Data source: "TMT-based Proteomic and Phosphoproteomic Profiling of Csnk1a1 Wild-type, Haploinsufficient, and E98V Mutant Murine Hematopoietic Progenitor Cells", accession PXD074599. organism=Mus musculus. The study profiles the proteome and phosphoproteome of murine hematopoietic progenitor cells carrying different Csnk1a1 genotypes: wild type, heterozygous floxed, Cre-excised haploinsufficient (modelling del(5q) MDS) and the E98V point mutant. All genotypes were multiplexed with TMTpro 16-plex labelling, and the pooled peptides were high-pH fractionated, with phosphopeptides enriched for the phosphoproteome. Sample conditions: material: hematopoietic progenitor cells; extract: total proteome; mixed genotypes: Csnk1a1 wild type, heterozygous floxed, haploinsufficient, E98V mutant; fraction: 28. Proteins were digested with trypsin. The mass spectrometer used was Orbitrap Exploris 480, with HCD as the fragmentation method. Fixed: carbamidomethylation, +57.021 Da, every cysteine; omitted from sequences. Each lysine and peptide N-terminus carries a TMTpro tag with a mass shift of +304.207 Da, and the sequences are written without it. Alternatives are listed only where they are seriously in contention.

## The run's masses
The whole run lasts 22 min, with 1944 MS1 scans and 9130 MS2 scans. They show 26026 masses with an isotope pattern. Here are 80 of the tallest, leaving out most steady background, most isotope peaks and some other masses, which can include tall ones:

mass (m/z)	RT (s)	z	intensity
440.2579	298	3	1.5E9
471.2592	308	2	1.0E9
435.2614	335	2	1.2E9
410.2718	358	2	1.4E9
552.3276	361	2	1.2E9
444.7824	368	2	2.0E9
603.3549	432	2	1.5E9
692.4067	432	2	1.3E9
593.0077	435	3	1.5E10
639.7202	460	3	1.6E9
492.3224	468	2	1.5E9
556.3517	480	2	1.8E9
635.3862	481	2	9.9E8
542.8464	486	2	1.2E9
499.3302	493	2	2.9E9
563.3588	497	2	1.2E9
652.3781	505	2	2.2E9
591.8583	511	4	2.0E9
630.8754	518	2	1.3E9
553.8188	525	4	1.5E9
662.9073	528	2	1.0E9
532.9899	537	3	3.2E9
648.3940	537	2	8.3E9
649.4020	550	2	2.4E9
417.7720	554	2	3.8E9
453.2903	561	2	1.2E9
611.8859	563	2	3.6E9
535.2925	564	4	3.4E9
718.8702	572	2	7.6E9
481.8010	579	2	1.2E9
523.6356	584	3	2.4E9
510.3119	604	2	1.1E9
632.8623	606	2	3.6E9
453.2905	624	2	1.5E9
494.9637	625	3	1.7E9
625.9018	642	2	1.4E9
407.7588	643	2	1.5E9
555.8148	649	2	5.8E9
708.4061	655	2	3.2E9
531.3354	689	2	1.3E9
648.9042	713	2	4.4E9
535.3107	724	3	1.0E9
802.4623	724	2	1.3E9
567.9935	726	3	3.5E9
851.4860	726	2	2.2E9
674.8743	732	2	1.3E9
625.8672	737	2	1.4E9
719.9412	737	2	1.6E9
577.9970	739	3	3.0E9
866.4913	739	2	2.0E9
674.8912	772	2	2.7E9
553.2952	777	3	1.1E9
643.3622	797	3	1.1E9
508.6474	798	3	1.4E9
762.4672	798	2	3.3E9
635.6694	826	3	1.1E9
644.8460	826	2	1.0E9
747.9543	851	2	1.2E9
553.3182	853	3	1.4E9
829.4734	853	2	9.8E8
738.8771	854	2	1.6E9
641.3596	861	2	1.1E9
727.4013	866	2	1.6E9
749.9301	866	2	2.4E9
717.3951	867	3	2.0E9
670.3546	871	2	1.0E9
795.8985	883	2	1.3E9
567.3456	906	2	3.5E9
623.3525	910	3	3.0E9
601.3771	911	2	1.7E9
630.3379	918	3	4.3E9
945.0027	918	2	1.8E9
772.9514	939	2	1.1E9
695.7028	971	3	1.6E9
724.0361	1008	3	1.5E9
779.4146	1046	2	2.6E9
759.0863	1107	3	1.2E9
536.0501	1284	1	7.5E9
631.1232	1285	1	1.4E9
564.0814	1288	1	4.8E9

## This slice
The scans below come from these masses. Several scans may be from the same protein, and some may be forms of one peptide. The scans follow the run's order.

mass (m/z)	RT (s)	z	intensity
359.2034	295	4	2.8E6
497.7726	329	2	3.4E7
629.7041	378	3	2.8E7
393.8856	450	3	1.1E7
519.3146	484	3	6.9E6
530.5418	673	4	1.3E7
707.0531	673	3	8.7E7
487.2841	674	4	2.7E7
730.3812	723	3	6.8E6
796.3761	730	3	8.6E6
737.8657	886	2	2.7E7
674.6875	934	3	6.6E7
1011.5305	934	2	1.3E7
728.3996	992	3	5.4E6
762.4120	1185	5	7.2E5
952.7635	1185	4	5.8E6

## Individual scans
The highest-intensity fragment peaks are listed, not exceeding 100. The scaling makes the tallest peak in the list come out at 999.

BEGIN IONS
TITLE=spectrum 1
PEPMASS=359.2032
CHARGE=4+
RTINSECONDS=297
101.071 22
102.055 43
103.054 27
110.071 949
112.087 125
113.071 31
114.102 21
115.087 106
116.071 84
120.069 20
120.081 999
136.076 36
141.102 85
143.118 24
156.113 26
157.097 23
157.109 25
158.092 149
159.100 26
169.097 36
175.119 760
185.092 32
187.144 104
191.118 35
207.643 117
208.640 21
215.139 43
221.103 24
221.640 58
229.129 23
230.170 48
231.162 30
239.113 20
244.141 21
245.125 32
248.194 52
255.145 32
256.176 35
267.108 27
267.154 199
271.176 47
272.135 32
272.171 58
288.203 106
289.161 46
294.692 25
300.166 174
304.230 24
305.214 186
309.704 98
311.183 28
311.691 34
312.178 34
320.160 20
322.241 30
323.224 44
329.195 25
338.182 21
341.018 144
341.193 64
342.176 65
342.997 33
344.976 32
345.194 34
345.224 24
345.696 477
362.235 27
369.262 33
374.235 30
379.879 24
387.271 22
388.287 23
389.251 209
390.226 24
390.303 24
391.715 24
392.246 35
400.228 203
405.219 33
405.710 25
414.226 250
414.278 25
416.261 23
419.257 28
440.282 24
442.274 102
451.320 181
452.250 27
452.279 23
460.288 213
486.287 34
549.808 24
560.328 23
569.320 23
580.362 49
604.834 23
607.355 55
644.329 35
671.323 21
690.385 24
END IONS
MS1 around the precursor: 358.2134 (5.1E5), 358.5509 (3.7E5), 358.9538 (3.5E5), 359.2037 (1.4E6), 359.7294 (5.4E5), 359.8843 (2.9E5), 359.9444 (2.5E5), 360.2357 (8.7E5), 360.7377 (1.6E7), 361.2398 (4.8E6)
Peak identities:
mz,ion
110.07,immonium H
112.09,immonium R-NH3
120.08,immonium F
157.11,y1-H2O
158.09,y1-NH3
175.12,y1
187.14,int(TI-CO)
215.14,int(TI)
221.64,y4-H2O^2
244.14,int(RD-CO)
271.18,y2-NH3
272.14,int(RD)
288.20,y2
305.21,intact tag
320.16,int(FAT)
345.70,b3^2
389.25,y3
405.22,b4-H2O^2
405.71,b4-NH3^2
414.23,b4^2
419.26,b1
442.27,y4-H2O
460.29,y4
607.36,y5
690.39,b3
Top candidate: NRDHFATIR [very high]

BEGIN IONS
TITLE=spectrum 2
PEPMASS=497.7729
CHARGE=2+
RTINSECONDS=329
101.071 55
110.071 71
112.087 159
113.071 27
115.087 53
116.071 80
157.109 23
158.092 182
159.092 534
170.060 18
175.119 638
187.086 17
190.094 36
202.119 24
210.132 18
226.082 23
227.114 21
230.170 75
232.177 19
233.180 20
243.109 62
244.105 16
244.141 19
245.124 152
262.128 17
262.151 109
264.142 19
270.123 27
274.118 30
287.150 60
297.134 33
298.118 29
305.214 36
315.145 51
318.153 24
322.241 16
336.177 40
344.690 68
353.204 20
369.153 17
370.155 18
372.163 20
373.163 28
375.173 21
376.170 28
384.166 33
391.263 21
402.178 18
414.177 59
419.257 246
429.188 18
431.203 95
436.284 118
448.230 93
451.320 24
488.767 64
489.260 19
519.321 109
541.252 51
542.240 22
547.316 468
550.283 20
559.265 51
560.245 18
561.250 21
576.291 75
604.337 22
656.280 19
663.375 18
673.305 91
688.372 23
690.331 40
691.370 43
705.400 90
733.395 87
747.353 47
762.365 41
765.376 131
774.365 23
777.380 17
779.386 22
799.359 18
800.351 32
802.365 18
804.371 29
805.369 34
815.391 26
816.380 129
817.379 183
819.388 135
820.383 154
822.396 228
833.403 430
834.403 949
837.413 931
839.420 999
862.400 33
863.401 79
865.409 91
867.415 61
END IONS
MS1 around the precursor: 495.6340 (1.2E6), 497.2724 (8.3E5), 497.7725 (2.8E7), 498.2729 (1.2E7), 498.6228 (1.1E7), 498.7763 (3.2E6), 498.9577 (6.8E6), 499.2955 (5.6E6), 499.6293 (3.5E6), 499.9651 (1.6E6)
Peak identities: none made
Top candidate: not identified

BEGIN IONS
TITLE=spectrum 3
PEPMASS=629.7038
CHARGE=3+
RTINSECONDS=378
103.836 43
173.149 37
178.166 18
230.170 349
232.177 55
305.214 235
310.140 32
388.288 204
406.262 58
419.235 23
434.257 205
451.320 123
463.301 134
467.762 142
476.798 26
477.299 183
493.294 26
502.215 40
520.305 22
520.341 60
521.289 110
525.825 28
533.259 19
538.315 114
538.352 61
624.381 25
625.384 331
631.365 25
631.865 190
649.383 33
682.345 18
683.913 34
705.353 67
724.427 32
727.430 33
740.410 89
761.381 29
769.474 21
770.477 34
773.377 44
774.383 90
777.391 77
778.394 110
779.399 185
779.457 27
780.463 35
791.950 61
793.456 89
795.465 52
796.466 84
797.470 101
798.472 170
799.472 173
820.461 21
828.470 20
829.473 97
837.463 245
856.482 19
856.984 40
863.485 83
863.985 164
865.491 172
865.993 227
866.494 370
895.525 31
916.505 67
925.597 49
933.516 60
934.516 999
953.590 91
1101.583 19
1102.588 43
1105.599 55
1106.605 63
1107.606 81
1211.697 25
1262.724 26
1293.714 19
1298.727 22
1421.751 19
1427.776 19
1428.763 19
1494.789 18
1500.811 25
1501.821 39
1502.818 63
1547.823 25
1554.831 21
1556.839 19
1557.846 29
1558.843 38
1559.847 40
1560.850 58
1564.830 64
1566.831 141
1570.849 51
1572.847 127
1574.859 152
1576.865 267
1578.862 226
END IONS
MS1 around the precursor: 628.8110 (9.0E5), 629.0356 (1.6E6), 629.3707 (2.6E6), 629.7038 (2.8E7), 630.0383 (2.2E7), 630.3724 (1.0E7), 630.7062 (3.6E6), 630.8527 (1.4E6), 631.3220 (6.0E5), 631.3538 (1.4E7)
Peak identities:
mz,ion
305.21,intact tag
310.14,int(PPD)
406.26,a1
419.24,y5^2
434.26,b1
451.32,y1
467.76,y6^2
477.30,b3^2
493.29,a2
520.34,y2-H2O
521.29,b2
525.83,b4^2
538.35,y2
625.38,y3
631.87,b6^2
683.91,y7^2
727.43,y8^2
740.41,y4
837.46,y5
916.51,y6-H2O
925.60,a3
934.52,y6
953.59,b3
1262.72,b6
Top candidate: ESKPPDSSK [very high]

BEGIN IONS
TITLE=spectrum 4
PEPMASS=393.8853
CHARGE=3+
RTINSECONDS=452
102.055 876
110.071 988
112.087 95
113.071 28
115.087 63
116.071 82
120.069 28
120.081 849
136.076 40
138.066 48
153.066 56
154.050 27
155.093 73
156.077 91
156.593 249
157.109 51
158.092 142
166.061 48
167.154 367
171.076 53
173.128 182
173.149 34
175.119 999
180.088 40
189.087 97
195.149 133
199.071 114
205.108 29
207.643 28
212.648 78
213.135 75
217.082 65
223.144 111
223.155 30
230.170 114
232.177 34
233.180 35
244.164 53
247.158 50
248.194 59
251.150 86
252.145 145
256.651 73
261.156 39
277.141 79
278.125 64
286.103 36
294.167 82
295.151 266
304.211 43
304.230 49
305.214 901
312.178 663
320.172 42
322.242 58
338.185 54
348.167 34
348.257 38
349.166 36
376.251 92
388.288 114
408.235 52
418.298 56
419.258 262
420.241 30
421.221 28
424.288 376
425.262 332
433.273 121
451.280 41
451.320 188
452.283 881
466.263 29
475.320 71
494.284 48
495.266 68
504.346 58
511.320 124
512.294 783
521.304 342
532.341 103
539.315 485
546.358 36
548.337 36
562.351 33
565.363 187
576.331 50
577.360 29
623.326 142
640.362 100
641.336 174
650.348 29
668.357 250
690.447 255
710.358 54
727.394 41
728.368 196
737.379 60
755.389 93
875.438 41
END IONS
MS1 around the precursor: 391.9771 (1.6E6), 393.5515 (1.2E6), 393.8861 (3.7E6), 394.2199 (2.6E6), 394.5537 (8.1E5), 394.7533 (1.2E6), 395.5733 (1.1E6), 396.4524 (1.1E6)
Peak identities:
mz,ion
102.06,immonium E
110.07,immonium H
112.09,immonium R-NH3
120.08,immonium F
156.59,y2^2
157.11,y1-H2O
158.09,y1-NH3
175.12,y1
189.09,int(SE-CO)
199.07,int(SE-H2O)
213.14,y3^2
217.08,int(SE)
223.16,int(LH-CO)
251.15,int(LH)
256.65,y4^2
294.17,y2-H2O
295.15,y2-NH3
305.21,intact tag
312.18,y2
320.17,int(SLH-H2O)
338.19,int(SLH)
408.24,y3-NH3
424.29,a1
425.26,y3
452.28,b1
494.28,y4-H2O
495.27,y4-NH3
511.32,a2
512.29,y4
521.30,b2-H2O
539.32,b2
623.33,y5-H2O
640.36,a3
641.34,y5
650.35,b3-H2O
668.36,b3
710.36,y6-H2O
727.39,a4
728.37,y6
737.38,b4-H2O
755.39,b4
Top candidate: FSESLHR [very high]

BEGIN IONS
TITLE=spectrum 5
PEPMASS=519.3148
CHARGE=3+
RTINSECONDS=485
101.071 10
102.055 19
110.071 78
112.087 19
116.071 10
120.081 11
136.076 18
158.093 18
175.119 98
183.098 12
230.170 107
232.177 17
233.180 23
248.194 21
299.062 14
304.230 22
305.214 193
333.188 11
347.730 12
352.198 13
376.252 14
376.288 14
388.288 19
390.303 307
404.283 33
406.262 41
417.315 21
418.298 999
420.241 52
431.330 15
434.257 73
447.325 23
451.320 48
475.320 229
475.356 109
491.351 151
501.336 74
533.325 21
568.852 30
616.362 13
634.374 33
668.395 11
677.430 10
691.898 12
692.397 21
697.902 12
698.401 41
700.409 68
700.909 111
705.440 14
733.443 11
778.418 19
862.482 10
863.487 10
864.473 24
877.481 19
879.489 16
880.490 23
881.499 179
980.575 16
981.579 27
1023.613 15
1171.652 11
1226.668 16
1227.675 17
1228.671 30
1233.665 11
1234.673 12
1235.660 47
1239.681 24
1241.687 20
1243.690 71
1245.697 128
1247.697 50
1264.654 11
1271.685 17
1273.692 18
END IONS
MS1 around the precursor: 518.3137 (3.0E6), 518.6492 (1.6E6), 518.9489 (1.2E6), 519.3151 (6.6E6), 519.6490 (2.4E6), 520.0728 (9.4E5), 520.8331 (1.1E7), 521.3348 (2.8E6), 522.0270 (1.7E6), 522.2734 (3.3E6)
Peak identities:
mz,ion
102.06,immonium E
112.09,immonium R-NH3
158.09,y1-NH3
175.12,y1
305.21,intact tag
347.73,y3^2
420.24,b1
533.33,b2
568.85,y7^2
616.36,b3-H2O
634.37,b3
677.43,y3-NH3
733.44,b4
862.48,b5
863.49,b5 iso1
1023.61,y6
Top candidate: DITVESKR [high]

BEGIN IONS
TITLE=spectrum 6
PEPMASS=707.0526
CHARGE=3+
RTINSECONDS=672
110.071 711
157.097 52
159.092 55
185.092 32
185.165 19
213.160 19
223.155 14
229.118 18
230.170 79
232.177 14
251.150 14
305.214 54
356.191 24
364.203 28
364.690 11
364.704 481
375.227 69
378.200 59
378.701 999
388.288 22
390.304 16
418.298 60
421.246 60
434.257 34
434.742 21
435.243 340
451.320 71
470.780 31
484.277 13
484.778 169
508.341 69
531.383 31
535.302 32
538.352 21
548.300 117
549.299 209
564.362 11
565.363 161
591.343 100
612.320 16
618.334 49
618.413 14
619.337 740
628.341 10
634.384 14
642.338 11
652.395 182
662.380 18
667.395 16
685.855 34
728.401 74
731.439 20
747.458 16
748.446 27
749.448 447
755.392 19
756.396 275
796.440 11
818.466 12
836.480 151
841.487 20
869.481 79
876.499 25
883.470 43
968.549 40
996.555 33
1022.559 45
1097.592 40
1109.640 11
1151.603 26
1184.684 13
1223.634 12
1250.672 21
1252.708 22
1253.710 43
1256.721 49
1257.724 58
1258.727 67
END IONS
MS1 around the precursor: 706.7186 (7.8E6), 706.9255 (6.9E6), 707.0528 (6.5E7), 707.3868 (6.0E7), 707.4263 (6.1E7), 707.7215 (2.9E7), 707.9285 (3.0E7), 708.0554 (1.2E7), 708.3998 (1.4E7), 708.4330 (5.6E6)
Peak identities:
mz,ion
110.07,immonium H
157.10,int(SP-CO)
159.09,immonium W
185.09,int(SP)
185.17,int(IV-CO)
213.16,int(IV)
223.16,int(HI-CO)
229.12,int(VE)
251.15,int(HI)
305.21,intact tag
375.23,y5^2
378.70,b4^2
434.26,b1
435.24,b5^2
451.32,y1
484.78,b6^2
508.34,y2
548.30,b2
549.30,b7^2
565.36,y3
591.34,a3
619.34,b3
634.38,y4-H2O
642.34,b8^2
652.40,y4
685.86,b9^2
728.40,a4
731.44,y5-H2O
749.45,y5
756.40,b4
818.47,y6-H2O
836.48,y6
841.49,a5
869.48,b5
968.55,b6
1022.56,y7
1097.59,b7
1151.60,y8
1250.67,y9
Top candidate: ENAHIVEWSPSGGK [very high]

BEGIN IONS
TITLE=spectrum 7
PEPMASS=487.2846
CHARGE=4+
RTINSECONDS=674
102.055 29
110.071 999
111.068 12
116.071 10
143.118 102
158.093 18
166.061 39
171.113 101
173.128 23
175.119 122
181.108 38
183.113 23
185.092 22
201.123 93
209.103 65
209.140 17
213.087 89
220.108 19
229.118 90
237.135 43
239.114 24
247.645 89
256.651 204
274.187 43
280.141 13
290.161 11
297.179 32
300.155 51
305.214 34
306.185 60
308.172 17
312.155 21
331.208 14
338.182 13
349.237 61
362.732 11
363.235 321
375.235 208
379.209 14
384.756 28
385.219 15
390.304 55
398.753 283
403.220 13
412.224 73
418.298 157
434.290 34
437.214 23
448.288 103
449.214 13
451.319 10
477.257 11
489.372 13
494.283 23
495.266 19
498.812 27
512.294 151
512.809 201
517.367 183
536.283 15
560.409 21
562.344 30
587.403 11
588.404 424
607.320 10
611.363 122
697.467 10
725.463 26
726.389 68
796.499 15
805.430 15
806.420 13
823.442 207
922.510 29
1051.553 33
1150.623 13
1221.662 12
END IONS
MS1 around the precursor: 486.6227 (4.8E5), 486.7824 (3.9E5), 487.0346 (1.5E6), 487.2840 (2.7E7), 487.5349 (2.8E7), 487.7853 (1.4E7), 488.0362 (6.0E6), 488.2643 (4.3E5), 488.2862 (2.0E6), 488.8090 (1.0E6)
Peak identities:
mz,ion
102.06,immonium E
110.07,immonium H
143.12,int(VA-CO)
158.09,y1-NH3
171.11,int(VA)
173.13,int(TV-CO)
175.12,y1
181.11,int(AH-CO)
183.11,int(TV-H2O)
185.09,int(PD-CO)
201.12,int(TV)
209.10,int(AH)
209.14,int(VH-CO)
213.09,int(PD)
229.12,int(VE)
237.14,int(VH)
239.11,int(HT)
247.65,y4-H2O^2
256.65,y4^2
274.19,y2
280.14,int(AHA)
297.18,y5-H2O^2
300.16,int(AVE)
305.21,intact tag
306.19,y5^2
308.17,y8^3
312.16,int(VPD)
338.18,int(VHT)
363.24,b4^2
375.24,y3
379.21,int(VAHA)
390.30,a1
398.75,b5^2
403.22,y7-H2O^2
412.22,y7^2
418.30,b1
437.21,int(HAVE)
448.29,b6^2
449.21,int(PDVH)
477.26,y13^3
489.37,a2
494.28,y4-H2O
495.27,y4-NH3
512.29,y4
512.81,b7^2
517.37,b2
560.41,a3
562.34,b8^2
588.40,b3
611.36,y5
697.47,a4
725.46,b4
726.39,y6
796.50,b5
805.43,y7-H2O
806.42,y7-NH3
823.44,y7
922.51,y8
1051.55,y9
1150.62,y10
1221.66,y11
Top candidate: IVAHAVEVPDVHTVR [very high]

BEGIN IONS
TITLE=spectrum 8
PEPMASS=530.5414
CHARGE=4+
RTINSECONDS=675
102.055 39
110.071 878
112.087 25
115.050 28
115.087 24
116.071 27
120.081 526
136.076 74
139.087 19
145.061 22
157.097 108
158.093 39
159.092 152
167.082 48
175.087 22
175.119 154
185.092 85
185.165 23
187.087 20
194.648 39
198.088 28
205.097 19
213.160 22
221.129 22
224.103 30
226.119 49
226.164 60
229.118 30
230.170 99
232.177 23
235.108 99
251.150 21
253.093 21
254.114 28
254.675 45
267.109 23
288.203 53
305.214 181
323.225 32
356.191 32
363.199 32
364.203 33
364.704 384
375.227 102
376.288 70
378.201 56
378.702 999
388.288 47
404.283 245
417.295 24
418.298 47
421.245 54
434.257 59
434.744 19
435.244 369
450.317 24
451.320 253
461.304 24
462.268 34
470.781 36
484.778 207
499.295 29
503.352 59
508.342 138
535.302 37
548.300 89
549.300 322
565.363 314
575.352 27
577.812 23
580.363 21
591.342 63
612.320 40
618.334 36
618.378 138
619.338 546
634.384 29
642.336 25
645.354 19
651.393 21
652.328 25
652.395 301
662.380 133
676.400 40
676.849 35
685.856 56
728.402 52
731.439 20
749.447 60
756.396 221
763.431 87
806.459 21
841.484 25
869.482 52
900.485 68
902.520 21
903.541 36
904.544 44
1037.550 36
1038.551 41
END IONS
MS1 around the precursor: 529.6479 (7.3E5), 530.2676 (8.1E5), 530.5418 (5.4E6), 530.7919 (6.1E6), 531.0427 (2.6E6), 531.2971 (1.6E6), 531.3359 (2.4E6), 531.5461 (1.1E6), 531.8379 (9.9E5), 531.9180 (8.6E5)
Same neutral mass as scan 6, at another charge and at about the same time. The peaks in common include that scan's b8^2, b9^2, y1, y2, y3, y4, y5 and y5^2.
Peak identities:
mz,ion
102.06,immonium E
110.07,immonium H
115.05,int(GG)
145.06,int(SG)
157.10,int(SP-CO)
159.09,immonium W
167.08,int(SP-H2O)
185.09,int(SP)
185.17,int(IV-CO)
213.16,int(IV)
226.16,y1^2
229.12,int(VE)
251.15,int(HI)
254.68,y2^2
305.21,intact tag
375.23,y5^2
378.70,b4^2
434.26,b1
435.24,b5^2
451.32,y1
484.78,b6^2
508.34,y2
548.30,b2
549.30,b7^2
565.36,y3
591.34,a3
619.34,b3
634.38,y4-H2O
642.34,b8^2
652.40,y4
676.85,b9-H2O^2
685.86,b9^2
728.40,a4
731.44,y5-H2O
749.45,y5
756.40,b4
841.48,a5
869.48,b5
Top candidate: ENAHIVEWSPSGGK [very high]

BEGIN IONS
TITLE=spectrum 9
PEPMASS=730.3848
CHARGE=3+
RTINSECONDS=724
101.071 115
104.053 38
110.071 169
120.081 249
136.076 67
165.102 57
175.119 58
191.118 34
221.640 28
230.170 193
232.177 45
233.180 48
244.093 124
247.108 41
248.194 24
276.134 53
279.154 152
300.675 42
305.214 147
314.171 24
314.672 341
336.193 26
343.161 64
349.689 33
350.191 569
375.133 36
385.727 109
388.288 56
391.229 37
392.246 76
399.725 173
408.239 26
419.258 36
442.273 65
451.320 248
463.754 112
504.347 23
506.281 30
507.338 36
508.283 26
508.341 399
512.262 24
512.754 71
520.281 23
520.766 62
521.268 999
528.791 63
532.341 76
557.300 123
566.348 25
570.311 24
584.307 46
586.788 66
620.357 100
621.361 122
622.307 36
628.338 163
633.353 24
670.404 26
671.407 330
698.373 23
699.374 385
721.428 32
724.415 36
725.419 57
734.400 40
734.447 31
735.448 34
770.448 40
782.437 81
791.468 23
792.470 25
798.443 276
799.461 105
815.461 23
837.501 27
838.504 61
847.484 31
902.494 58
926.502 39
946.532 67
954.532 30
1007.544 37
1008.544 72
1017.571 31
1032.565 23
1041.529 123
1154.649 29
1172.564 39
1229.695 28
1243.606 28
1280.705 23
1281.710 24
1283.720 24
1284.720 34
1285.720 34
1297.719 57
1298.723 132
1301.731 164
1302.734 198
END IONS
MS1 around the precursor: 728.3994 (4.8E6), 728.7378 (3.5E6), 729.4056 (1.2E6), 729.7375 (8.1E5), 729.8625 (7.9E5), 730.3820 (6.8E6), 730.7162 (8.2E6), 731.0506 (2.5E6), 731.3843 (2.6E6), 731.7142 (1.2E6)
Peak identities:
mz,ion
101.07,immonium Q
104.05,immonium M
110.07,immonium H
120.08,immonium F
136.08,immonium Y
221.64,b1^2
244.09,int(QD)
276.13,int(FQ)
279.15,b2^2
305.21,intact tag
314.67,b3^2
343.16,int(VQD)
350.19,b4^2
375.13,int(QDM)
399.73,b5^2
442.27,b1
451.32,y1
463.75,b6^2
508.34,y2
512.26,b7-H2O^2
512.75,b7-NH3^2
521.27,b7^2
557.30,b2
586.79,b8^2
622.31,b9^2
628.34,b3
671.41,y3
699.37,b4
770.45,a5
782.44,y4-NH3
798.44,b5
799.46,y4
926.50,b6
946.53,y5
1017.57,y6
1041.53,b7
1172.56,b8
1243.61,b9
Top candidate: HDAAVQDMAFQYGK [very high]

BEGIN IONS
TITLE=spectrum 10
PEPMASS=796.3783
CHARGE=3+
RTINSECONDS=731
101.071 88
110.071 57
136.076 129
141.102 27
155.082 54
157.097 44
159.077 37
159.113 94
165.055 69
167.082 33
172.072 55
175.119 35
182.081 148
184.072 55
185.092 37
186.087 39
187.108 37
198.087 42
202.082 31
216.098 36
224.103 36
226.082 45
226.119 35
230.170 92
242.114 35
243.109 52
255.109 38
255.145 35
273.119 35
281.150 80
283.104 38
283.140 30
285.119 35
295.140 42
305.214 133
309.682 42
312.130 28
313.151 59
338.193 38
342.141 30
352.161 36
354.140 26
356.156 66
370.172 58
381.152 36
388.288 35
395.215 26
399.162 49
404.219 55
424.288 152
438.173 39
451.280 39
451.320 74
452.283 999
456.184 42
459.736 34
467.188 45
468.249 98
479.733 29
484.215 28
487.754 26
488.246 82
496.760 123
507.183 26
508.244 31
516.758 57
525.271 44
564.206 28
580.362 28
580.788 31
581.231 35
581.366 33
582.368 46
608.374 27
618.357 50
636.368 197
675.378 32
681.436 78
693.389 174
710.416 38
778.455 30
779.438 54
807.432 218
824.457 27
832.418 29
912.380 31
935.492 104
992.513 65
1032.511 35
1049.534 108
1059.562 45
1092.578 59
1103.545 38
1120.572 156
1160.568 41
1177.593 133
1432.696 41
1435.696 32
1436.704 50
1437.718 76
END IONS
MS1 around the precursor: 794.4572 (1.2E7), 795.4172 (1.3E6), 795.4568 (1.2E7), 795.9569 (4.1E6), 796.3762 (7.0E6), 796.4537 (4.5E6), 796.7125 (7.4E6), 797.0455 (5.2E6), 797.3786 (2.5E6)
Peak identities:
mz,ion
101.07,immonium Q
136.08,immonium Y
155.08,int(GP)
157.10,int(PS-CO)
159.08,int(GT)
159.11,int(SV-CO)
167.08,int(PS-H2O)
172.07,int(GN)
182.08,y1
184.07,int(GSG-H2O)
185.09,int(PS)
186.09,int(QG)
187.11,int(SV)
198.09,int(SQ-H2O)
202.08,int(GSG)
216.10,int(SQ)
224.10,int(PSG-H2O)
226.12,int(AGP)
242.11,int(PSG)
243.11,int(NQ)
255.11,int(SQG-H2O)
273.12,int(SQG)
281.15,y2
283.14,int(GAGP)
295.14,int(PSQ-H2O)
305.21,intact tag
313.15,int(PSQ)
356.16,int(PSGN)
370.17,int(GPSQ)
424.29,a1
452.28,b1
484.22,int(PSGNQ)
608.37,a3
618.36,b3-H2O
636.37,b3
675.38,b4-H2O
693.39,b4
779.44,a5
807.43,b5
935.49,b6
992.51,b7
1032.51,b8-NH3
1049.53,b8
1092.58,a9
1103.55,b9-NH3
1120.57,b9
1160.57,b10-NH3
1177.59,b10
Top candidate: FPSGNQGGAGPSQGSGGGTGGSVY [high]

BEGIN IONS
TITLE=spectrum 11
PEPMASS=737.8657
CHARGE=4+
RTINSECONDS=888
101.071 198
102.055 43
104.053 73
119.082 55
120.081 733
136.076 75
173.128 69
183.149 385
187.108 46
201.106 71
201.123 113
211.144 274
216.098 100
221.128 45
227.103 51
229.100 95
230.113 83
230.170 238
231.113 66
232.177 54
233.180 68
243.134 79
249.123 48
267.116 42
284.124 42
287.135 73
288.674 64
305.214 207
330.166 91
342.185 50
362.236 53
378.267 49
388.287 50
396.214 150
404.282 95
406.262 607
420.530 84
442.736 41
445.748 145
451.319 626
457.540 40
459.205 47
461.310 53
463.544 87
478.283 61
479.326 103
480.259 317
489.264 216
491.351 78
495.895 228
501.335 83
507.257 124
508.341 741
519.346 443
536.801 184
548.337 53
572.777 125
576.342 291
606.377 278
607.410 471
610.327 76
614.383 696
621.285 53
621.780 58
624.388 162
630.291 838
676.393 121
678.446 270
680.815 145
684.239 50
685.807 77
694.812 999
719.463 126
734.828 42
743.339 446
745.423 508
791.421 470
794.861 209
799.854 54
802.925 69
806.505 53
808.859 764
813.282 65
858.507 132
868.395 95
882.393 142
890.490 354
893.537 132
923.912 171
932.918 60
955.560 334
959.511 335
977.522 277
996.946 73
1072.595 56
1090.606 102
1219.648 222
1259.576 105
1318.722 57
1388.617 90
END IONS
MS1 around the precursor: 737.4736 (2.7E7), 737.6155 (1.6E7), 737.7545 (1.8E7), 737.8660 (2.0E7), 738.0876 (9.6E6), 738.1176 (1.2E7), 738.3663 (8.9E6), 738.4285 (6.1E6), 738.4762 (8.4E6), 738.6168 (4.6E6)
Peak identities:
mz,ion
101.07,immonium Q
102.06,immonium E
104.05,immonium M
120.08,immonium F
136.08,immonium Y
183.15,int(PL-CO)
201.11,int(PM-CO)
211.14,int(PL)
221.13,int(FT-CO)
227.10,int(EP)
229.10,int(PM)
230.11,int(TQ)
231.11,int(FT-H2O)
249.12,int(FT)
288.67,b2^2
305.21,intact tag
342.19,int(PLM)
420.53,b8^3
442.74,b5^2
451.32,y1
461.31,b1
463.54,b9^3
478.28,y5^2
495.90,b10^3
507.26,b6^2
572.78,b7^2
576.34,b2
614.38,y2
621.29,b8-H2O^2
621.78,b8-NH3^2
630.29,b8^2
685.81,b9-H2O^2
694.81,b9^2
734.83,b10-NH3^2
743.34,b10^2
745.42,y3
799.85,b11-H2O^2
808.86,b11^2
858.51,y4
882.39,b12^2
923.91,b13-H2O^2
932.92,b13^2
955.56,y5
996.95,b14^2
1259.58,b8
1388.62,b9
Top candidate: RN(+0.98)GHNEMDEPMFTQPLMYK picked at isotope +1 [low]

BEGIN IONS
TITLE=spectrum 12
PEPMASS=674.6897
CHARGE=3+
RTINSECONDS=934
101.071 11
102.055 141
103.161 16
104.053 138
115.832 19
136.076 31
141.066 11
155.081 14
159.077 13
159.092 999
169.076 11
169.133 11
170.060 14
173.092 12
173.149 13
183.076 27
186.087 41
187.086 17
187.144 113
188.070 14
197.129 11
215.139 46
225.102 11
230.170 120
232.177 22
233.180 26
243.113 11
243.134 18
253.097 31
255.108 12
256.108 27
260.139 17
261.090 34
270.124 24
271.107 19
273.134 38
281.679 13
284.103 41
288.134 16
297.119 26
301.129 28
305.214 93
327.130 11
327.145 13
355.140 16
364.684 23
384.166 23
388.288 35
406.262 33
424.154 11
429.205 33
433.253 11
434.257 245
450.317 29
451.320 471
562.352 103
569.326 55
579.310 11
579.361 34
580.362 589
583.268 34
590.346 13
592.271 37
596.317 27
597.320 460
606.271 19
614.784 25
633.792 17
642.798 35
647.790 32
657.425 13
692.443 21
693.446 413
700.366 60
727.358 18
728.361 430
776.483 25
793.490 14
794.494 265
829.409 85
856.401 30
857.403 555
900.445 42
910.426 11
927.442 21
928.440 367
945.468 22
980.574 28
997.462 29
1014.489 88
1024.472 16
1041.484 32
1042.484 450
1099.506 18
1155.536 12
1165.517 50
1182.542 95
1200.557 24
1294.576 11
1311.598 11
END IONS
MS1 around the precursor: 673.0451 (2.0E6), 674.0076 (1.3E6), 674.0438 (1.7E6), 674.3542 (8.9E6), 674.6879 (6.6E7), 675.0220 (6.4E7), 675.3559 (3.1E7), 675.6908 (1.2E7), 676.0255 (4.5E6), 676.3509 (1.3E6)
Peak identities:
mz,ion
102.06,immonium E
104.05,immonium M
136.08,immonium Y
159.09,immonium W
186.09,int(AN)
187.14,int(TL-CO)
197.13,int(TL-H2O)
215.14,int(TL)
243.13,int(LE)
260.14,int(WT-CO)
261.09,int(ME)
270.12,int(WT-H2O)
273.13,int(NW-CO)
281.68,y2-H2O^2
288.13,int(WT)
301.13,int(NW)
305.21,intact tag
406.26,a1
424.15,int(YME)
434.26,b1
451.32,y1
562.35,y2-H2O
569.33,a2
579.31,b2-H2O
580.36,y2
597.32,b2
693.45,y3
700.37,a3
728.36,b3
776.48,y4-H2O
794.49,y4
829.41,a4
857.40,b4
900.45,a5
910.43,b5-H2O
928.44,b5
980.57,y5
1014.49,a6
1024.47,b6-H2O
1042.48,b6
1311.60,b8-H2O
Top candidate: EYMEANWTLEK [very high]

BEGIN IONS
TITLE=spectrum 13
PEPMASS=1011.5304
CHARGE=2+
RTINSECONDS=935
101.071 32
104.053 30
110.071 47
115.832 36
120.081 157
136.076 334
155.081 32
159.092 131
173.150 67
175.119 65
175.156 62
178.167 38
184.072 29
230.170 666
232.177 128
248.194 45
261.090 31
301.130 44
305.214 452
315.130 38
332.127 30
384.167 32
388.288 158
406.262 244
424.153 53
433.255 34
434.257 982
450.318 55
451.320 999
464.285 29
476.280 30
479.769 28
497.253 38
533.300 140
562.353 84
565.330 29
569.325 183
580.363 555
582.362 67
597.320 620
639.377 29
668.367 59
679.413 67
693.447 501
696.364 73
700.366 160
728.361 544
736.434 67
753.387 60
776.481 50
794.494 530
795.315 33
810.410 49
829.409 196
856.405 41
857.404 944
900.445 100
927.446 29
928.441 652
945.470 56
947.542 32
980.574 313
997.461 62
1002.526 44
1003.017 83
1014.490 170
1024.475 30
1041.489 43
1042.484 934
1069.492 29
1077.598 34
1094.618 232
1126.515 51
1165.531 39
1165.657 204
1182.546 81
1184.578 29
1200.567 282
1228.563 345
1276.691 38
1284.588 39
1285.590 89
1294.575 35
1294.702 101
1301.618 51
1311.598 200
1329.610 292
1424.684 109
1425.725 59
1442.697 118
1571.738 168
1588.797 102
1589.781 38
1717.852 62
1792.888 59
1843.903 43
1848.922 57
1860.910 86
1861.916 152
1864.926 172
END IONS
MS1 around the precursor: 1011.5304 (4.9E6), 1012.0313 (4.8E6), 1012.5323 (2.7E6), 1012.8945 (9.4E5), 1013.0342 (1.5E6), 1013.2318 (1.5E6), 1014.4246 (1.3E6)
The same neutral mass as scan 12, in a different charge state and at about the same time. Shared peaks include scan 12's b4, b5, b6, y1, y2, y3, y4 and y5.
Peak identities:
mz,ion
104.05,immonium M
136.08,immonium Y
159.09,immonium W
261.09,int(ME)
301.13,int(NW)
305.21,intact tag
315.13,int(EAN)
332.13,int(MEA)
406.26,a1
424.15,int(YME)
434.26,b1
451.32,y1
562.35,y2-H2O
569.33,a2
580.36,y2
597.32,b2
693.45,y3
700.37,a3
728.36,b3
776.48,y4-H2O
794.49,y4
829.41,a4
857.40,b4
900.45,a5
928.44,b5
980.57,y5
1002.53,p-H2O^2
1003.02,p-NH3^2
1014.49,a6
1024.48,b6-H2O
1042.48,b6
1077.60,y6-NH3
1094.62,y6
1165.66,y7
1200.57,a7
1228.56,b7
1276.69,y8-H2O
1294.70,y8
1301.62,a8
1311.60,b8-H2O
1329.61,b8
1424.68,b9-H2O
1425.73,y9
1442.70,b9
1571.74,b10
1588.80,y10
Top candidate: EYMEANWTLEK [very high]

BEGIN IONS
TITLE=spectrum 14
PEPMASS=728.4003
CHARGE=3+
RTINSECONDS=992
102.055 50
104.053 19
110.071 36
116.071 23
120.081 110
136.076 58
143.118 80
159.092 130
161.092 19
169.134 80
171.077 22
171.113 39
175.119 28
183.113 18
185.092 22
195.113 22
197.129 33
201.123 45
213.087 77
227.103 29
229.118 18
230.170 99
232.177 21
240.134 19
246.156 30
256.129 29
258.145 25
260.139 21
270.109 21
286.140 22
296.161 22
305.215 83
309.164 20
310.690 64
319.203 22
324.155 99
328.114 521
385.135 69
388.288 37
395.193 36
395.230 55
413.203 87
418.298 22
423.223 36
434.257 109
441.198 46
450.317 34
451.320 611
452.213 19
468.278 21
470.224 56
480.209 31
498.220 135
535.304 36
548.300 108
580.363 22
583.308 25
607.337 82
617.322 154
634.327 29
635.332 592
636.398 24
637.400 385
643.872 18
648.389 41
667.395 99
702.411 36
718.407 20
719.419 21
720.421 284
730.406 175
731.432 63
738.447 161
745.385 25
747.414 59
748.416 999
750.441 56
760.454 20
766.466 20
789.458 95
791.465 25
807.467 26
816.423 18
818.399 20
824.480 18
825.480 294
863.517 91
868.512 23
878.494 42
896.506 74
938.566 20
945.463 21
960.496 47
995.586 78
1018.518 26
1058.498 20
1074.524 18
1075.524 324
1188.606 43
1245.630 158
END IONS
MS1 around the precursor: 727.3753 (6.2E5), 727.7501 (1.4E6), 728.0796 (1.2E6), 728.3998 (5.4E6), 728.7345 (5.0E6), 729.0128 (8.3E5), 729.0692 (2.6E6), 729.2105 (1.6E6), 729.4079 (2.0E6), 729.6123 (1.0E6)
Peak identities:
mz,ion
102.06,immonium E
143.12,int(IG-CO)
159.09,immonium W
171.11,int(IG)
183.11,int(SI-H2O)
185.09,int(PD-CO)
201.12,int(SI)
213.09,int(PD)
229.12,int(DI)
240.13,int(GIS-H2O)
258.15,int(GIS)
286.14,int(DIG)
305.22,intact tag
310.69,y2-NH3^2
319.20,y2^2
328.11,int(PDD)
413.20,int(SIPD)
434.26,b1
441.20,int(IPDD)
451.32,y1
498.22,int(PDDIG)
548.30,b2
607.34,a3
617.32,b3-H2O
635.33,b3
637.40,y2
720.42,a4
730.41,b4-H2O
738.45,y3
748.42,b4
807.47,y4-H2O
825.48,y4
938.57,y5
960.50,b6
995.59,y6
1058.50,b7-NH3
1075.52,b7
1188.61,b8
1245.63,b9
Top candidate: ENSIPDDIGISTWK [very high]

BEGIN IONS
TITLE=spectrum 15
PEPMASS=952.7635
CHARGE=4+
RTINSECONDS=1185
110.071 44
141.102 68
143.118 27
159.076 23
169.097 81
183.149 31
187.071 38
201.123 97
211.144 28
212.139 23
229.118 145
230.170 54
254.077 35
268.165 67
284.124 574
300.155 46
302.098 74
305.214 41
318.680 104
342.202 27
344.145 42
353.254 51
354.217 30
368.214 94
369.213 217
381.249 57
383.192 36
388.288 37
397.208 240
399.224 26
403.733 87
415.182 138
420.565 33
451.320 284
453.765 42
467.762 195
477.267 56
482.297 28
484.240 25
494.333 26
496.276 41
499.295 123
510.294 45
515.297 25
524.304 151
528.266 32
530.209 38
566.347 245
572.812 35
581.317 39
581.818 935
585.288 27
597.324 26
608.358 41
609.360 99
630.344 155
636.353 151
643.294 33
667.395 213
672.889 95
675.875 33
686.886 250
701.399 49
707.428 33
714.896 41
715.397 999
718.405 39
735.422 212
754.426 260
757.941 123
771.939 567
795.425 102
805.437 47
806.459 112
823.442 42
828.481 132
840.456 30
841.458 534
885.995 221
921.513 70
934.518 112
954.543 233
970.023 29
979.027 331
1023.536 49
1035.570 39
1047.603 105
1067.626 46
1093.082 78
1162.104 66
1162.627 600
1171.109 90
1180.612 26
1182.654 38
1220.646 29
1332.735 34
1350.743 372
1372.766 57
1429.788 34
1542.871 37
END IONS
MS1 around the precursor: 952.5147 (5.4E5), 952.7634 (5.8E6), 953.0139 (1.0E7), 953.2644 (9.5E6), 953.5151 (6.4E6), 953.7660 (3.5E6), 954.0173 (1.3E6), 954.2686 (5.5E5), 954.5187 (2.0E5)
Peak identities:
mz,ion
110.07,immonium H
141.10,int(PA-CO)
159.08,int(DA-CO)
169.10,int(PA)
183.15,int(PL-CO)
187.07,int(DA)
201.12,int(IS)
211.14,int(PL)
229.12,int(LD)
268.17,int(PLG)
284.12,int(PAD)
300.16,int(LDA)
302.10,int(DAD)
305.21,intact tag
318.68,b3^2
342.20,int(ILD)
344.15,int(DLD)
368.21,b4^2
381.25,int(PLGI)
383.19,int(DPLG)
397.21,int(PADI)
399.22,int(GILD)
403.73,b5^2
415.18,int(LDAD)
420.57,b9^3
451.32,y1
467.76,b6^2
477.27,b11^3
494.33,int(PLGIL)
499.30,b2
510.29,int(PADII)
515.30,b7-H2O^2
524.30,b7^2
566.35,y2
572.81,b8-H2O^2
581.82,b8^2
597.32,int(PADIIS)
608.36,a3
609.36,int(PLGILD)
630.34,b9^2
636.35,b3
667.40,y3
675.88,y10^2
686.89,b10^2
707.43,a4
715.40,b11^2
735.42,b4
754.43,y4
771.94,b12^2
806.46,b5
823.44,y5-H2O
828.48,b13^2
841.46,y5
886.00,b14^2
921.51,b15^2
934.52,b6
954.54,y6
970.02,b16-H2O^2
979.03,b16^2
1035.57,b17^2
1047.60,b7
1067.63,y7
1093.08,b18^2
1162.63,b8
1171.11,b20-H2O^2
1182.65,y8
1220.65,b21-H2O^2
1332.74,y10-H2O
1350.74,y10
1372.77,b10
1429.79,b11
1542.87,b12
Top candidate: GHHVAQLDPLGILDADLDSSVPADIISSTDK [very high]

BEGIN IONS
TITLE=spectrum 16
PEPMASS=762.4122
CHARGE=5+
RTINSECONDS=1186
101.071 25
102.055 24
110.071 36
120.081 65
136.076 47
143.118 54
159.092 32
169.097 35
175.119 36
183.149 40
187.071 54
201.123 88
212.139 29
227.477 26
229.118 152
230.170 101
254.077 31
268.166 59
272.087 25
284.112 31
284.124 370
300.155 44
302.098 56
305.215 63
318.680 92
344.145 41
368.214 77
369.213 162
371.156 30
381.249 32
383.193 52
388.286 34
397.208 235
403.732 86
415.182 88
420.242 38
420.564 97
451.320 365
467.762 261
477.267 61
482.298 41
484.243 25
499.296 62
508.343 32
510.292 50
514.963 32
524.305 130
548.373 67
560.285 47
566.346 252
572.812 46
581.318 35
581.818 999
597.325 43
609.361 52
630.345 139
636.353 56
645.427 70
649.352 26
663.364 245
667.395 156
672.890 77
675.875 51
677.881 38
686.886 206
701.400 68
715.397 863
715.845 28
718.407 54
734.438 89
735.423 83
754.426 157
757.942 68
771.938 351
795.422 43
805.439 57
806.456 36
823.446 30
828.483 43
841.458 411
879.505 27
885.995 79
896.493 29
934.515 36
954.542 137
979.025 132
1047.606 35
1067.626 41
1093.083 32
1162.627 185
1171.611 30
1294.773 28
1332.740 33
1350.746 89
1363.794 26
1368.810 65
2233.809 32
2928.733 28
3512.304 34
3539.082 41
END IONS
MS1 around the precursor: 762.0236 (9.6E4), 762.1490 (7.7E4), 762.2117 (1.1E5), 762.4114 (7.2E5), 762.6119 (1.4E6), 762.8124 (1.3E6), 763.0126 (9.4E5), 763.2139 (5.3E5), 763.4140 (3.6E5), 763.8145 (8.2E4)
Same neutral mass as scan 15, at another charge and at about the same time. Recurring here: that scan's y2, y3, y4, y5, y6, y7, y10 and y10^2.
Peak identities:
mz,ion
101.07,immonium Q
110.07,immonium H
169.10,int(PA)
187.07,int(DA)
201.12,int(IS)
229.12,int(LD)
268.17,int(PLG)
284.12,int(PAD)
300.16,int(LDA)
302.10,int(DAD)
305.22,intact tag
318.68,b3^2
344.15,int(DLD)
368.21,b4^2
381.25,int(PLGI)
383.19,int(DPLG)
397.21,int(PADI)
403.73,b5^2
415.18,int(LDAD)
420.56,b9^3
451.32,y1
467.76,b6^2
477.27,b11^3
499.30,b2
510.29,int(PADII)
514.96,b12^3
524.31,b7^2
566.35,y2
572.81,b8-H2O^2
581.82,b8^2
597.33,int(PADIIS)
609.36,int(PLGILD)
630.35,b9^2
636.35,b3
667.40,y3
675.88,y10^2
677.88,b10-H2O^2
686.89,b10^2
715.40,b11^2
735.42,b4
754.43,y4
771.94,b12^2
806.46,b5
823.45,y5-H2O
828.48,b13^2
841.46,y5
886.00,b14^2
934.52,b6
954.54,y6
979.03,b16^2
1047.61,b7
1067.63,y7
1093.08,b18^2
1162.63,b8
1171.61,b20-NH3^2
1332.74,y10-H2O
1350.75,y10
Top candidate: GHHVAQLDPLGILDADLDSSVPADIISSTDK [very high]

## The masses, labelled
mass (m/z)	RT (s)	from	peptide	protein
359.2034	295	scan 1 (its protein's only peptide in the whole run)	NRDHFATIR	Taok2 (rests on one peptide)
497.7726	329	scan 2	unknown	-
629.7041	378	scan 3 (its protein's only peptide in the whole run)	ESKPPDSSK	TF of Bos taurus, a contaminant (rests on one peptide)
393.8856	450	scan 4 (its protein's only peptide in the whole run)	FSESLHR	Exoc6 (rests on one peptide)
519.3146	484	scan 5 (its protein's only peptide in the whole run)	DITVESKR	Tsnax (rests on one peptide)
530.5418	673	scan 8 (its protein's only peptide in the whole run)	ENAHIVEWSPSGGK	Pak1ip1 (rests on one peptide)
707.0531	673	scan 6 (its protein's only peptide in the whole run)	ENAHIVEWSPSGGK	Pak1ip1 (rests on one peptide)
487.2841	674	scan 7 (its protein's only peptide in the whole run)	IVAHAVEVPDVHTVR	Cdca5 (rests on one peptide)
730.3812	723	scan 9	HDAAVQDMAFQYGK	Pdss2
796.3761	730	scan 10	FPSGNQGGAGPSQGSGGGTGGSVY	Vcp
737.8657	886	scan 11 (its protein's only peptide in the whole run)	RN(+0.98)GHNEMDEPMFTQPLMYK picked at isotope +1 (uncertain)	Ogdh, if the peptide is right (rests on one peptide)
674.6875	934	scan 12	EYMEANWTLEK	Nup107
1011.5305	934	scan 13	EYMEANWTLEK	Nup107
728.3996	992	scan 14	ENSIPDDIGISTWK	Pdss2
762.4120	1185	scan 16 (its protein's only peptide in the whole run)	GHHVAQLDPLGILDADLDSSVPADIISSTDK	Ogdh (rests on one peptide)
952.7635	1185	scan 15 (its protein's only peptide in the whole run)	GHHVAQLDPLGILDADLDSSVPADIISSTDK	Ogdh (rests on one peptide)

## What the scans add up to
- Scans 9 and 14: 2 peptides of All trans-polyprenyl-diphosphate synthase PDSS2 (Pdss2, Q33DR3). These scans cover residues 237-250 and 274-287 of its 401 residues.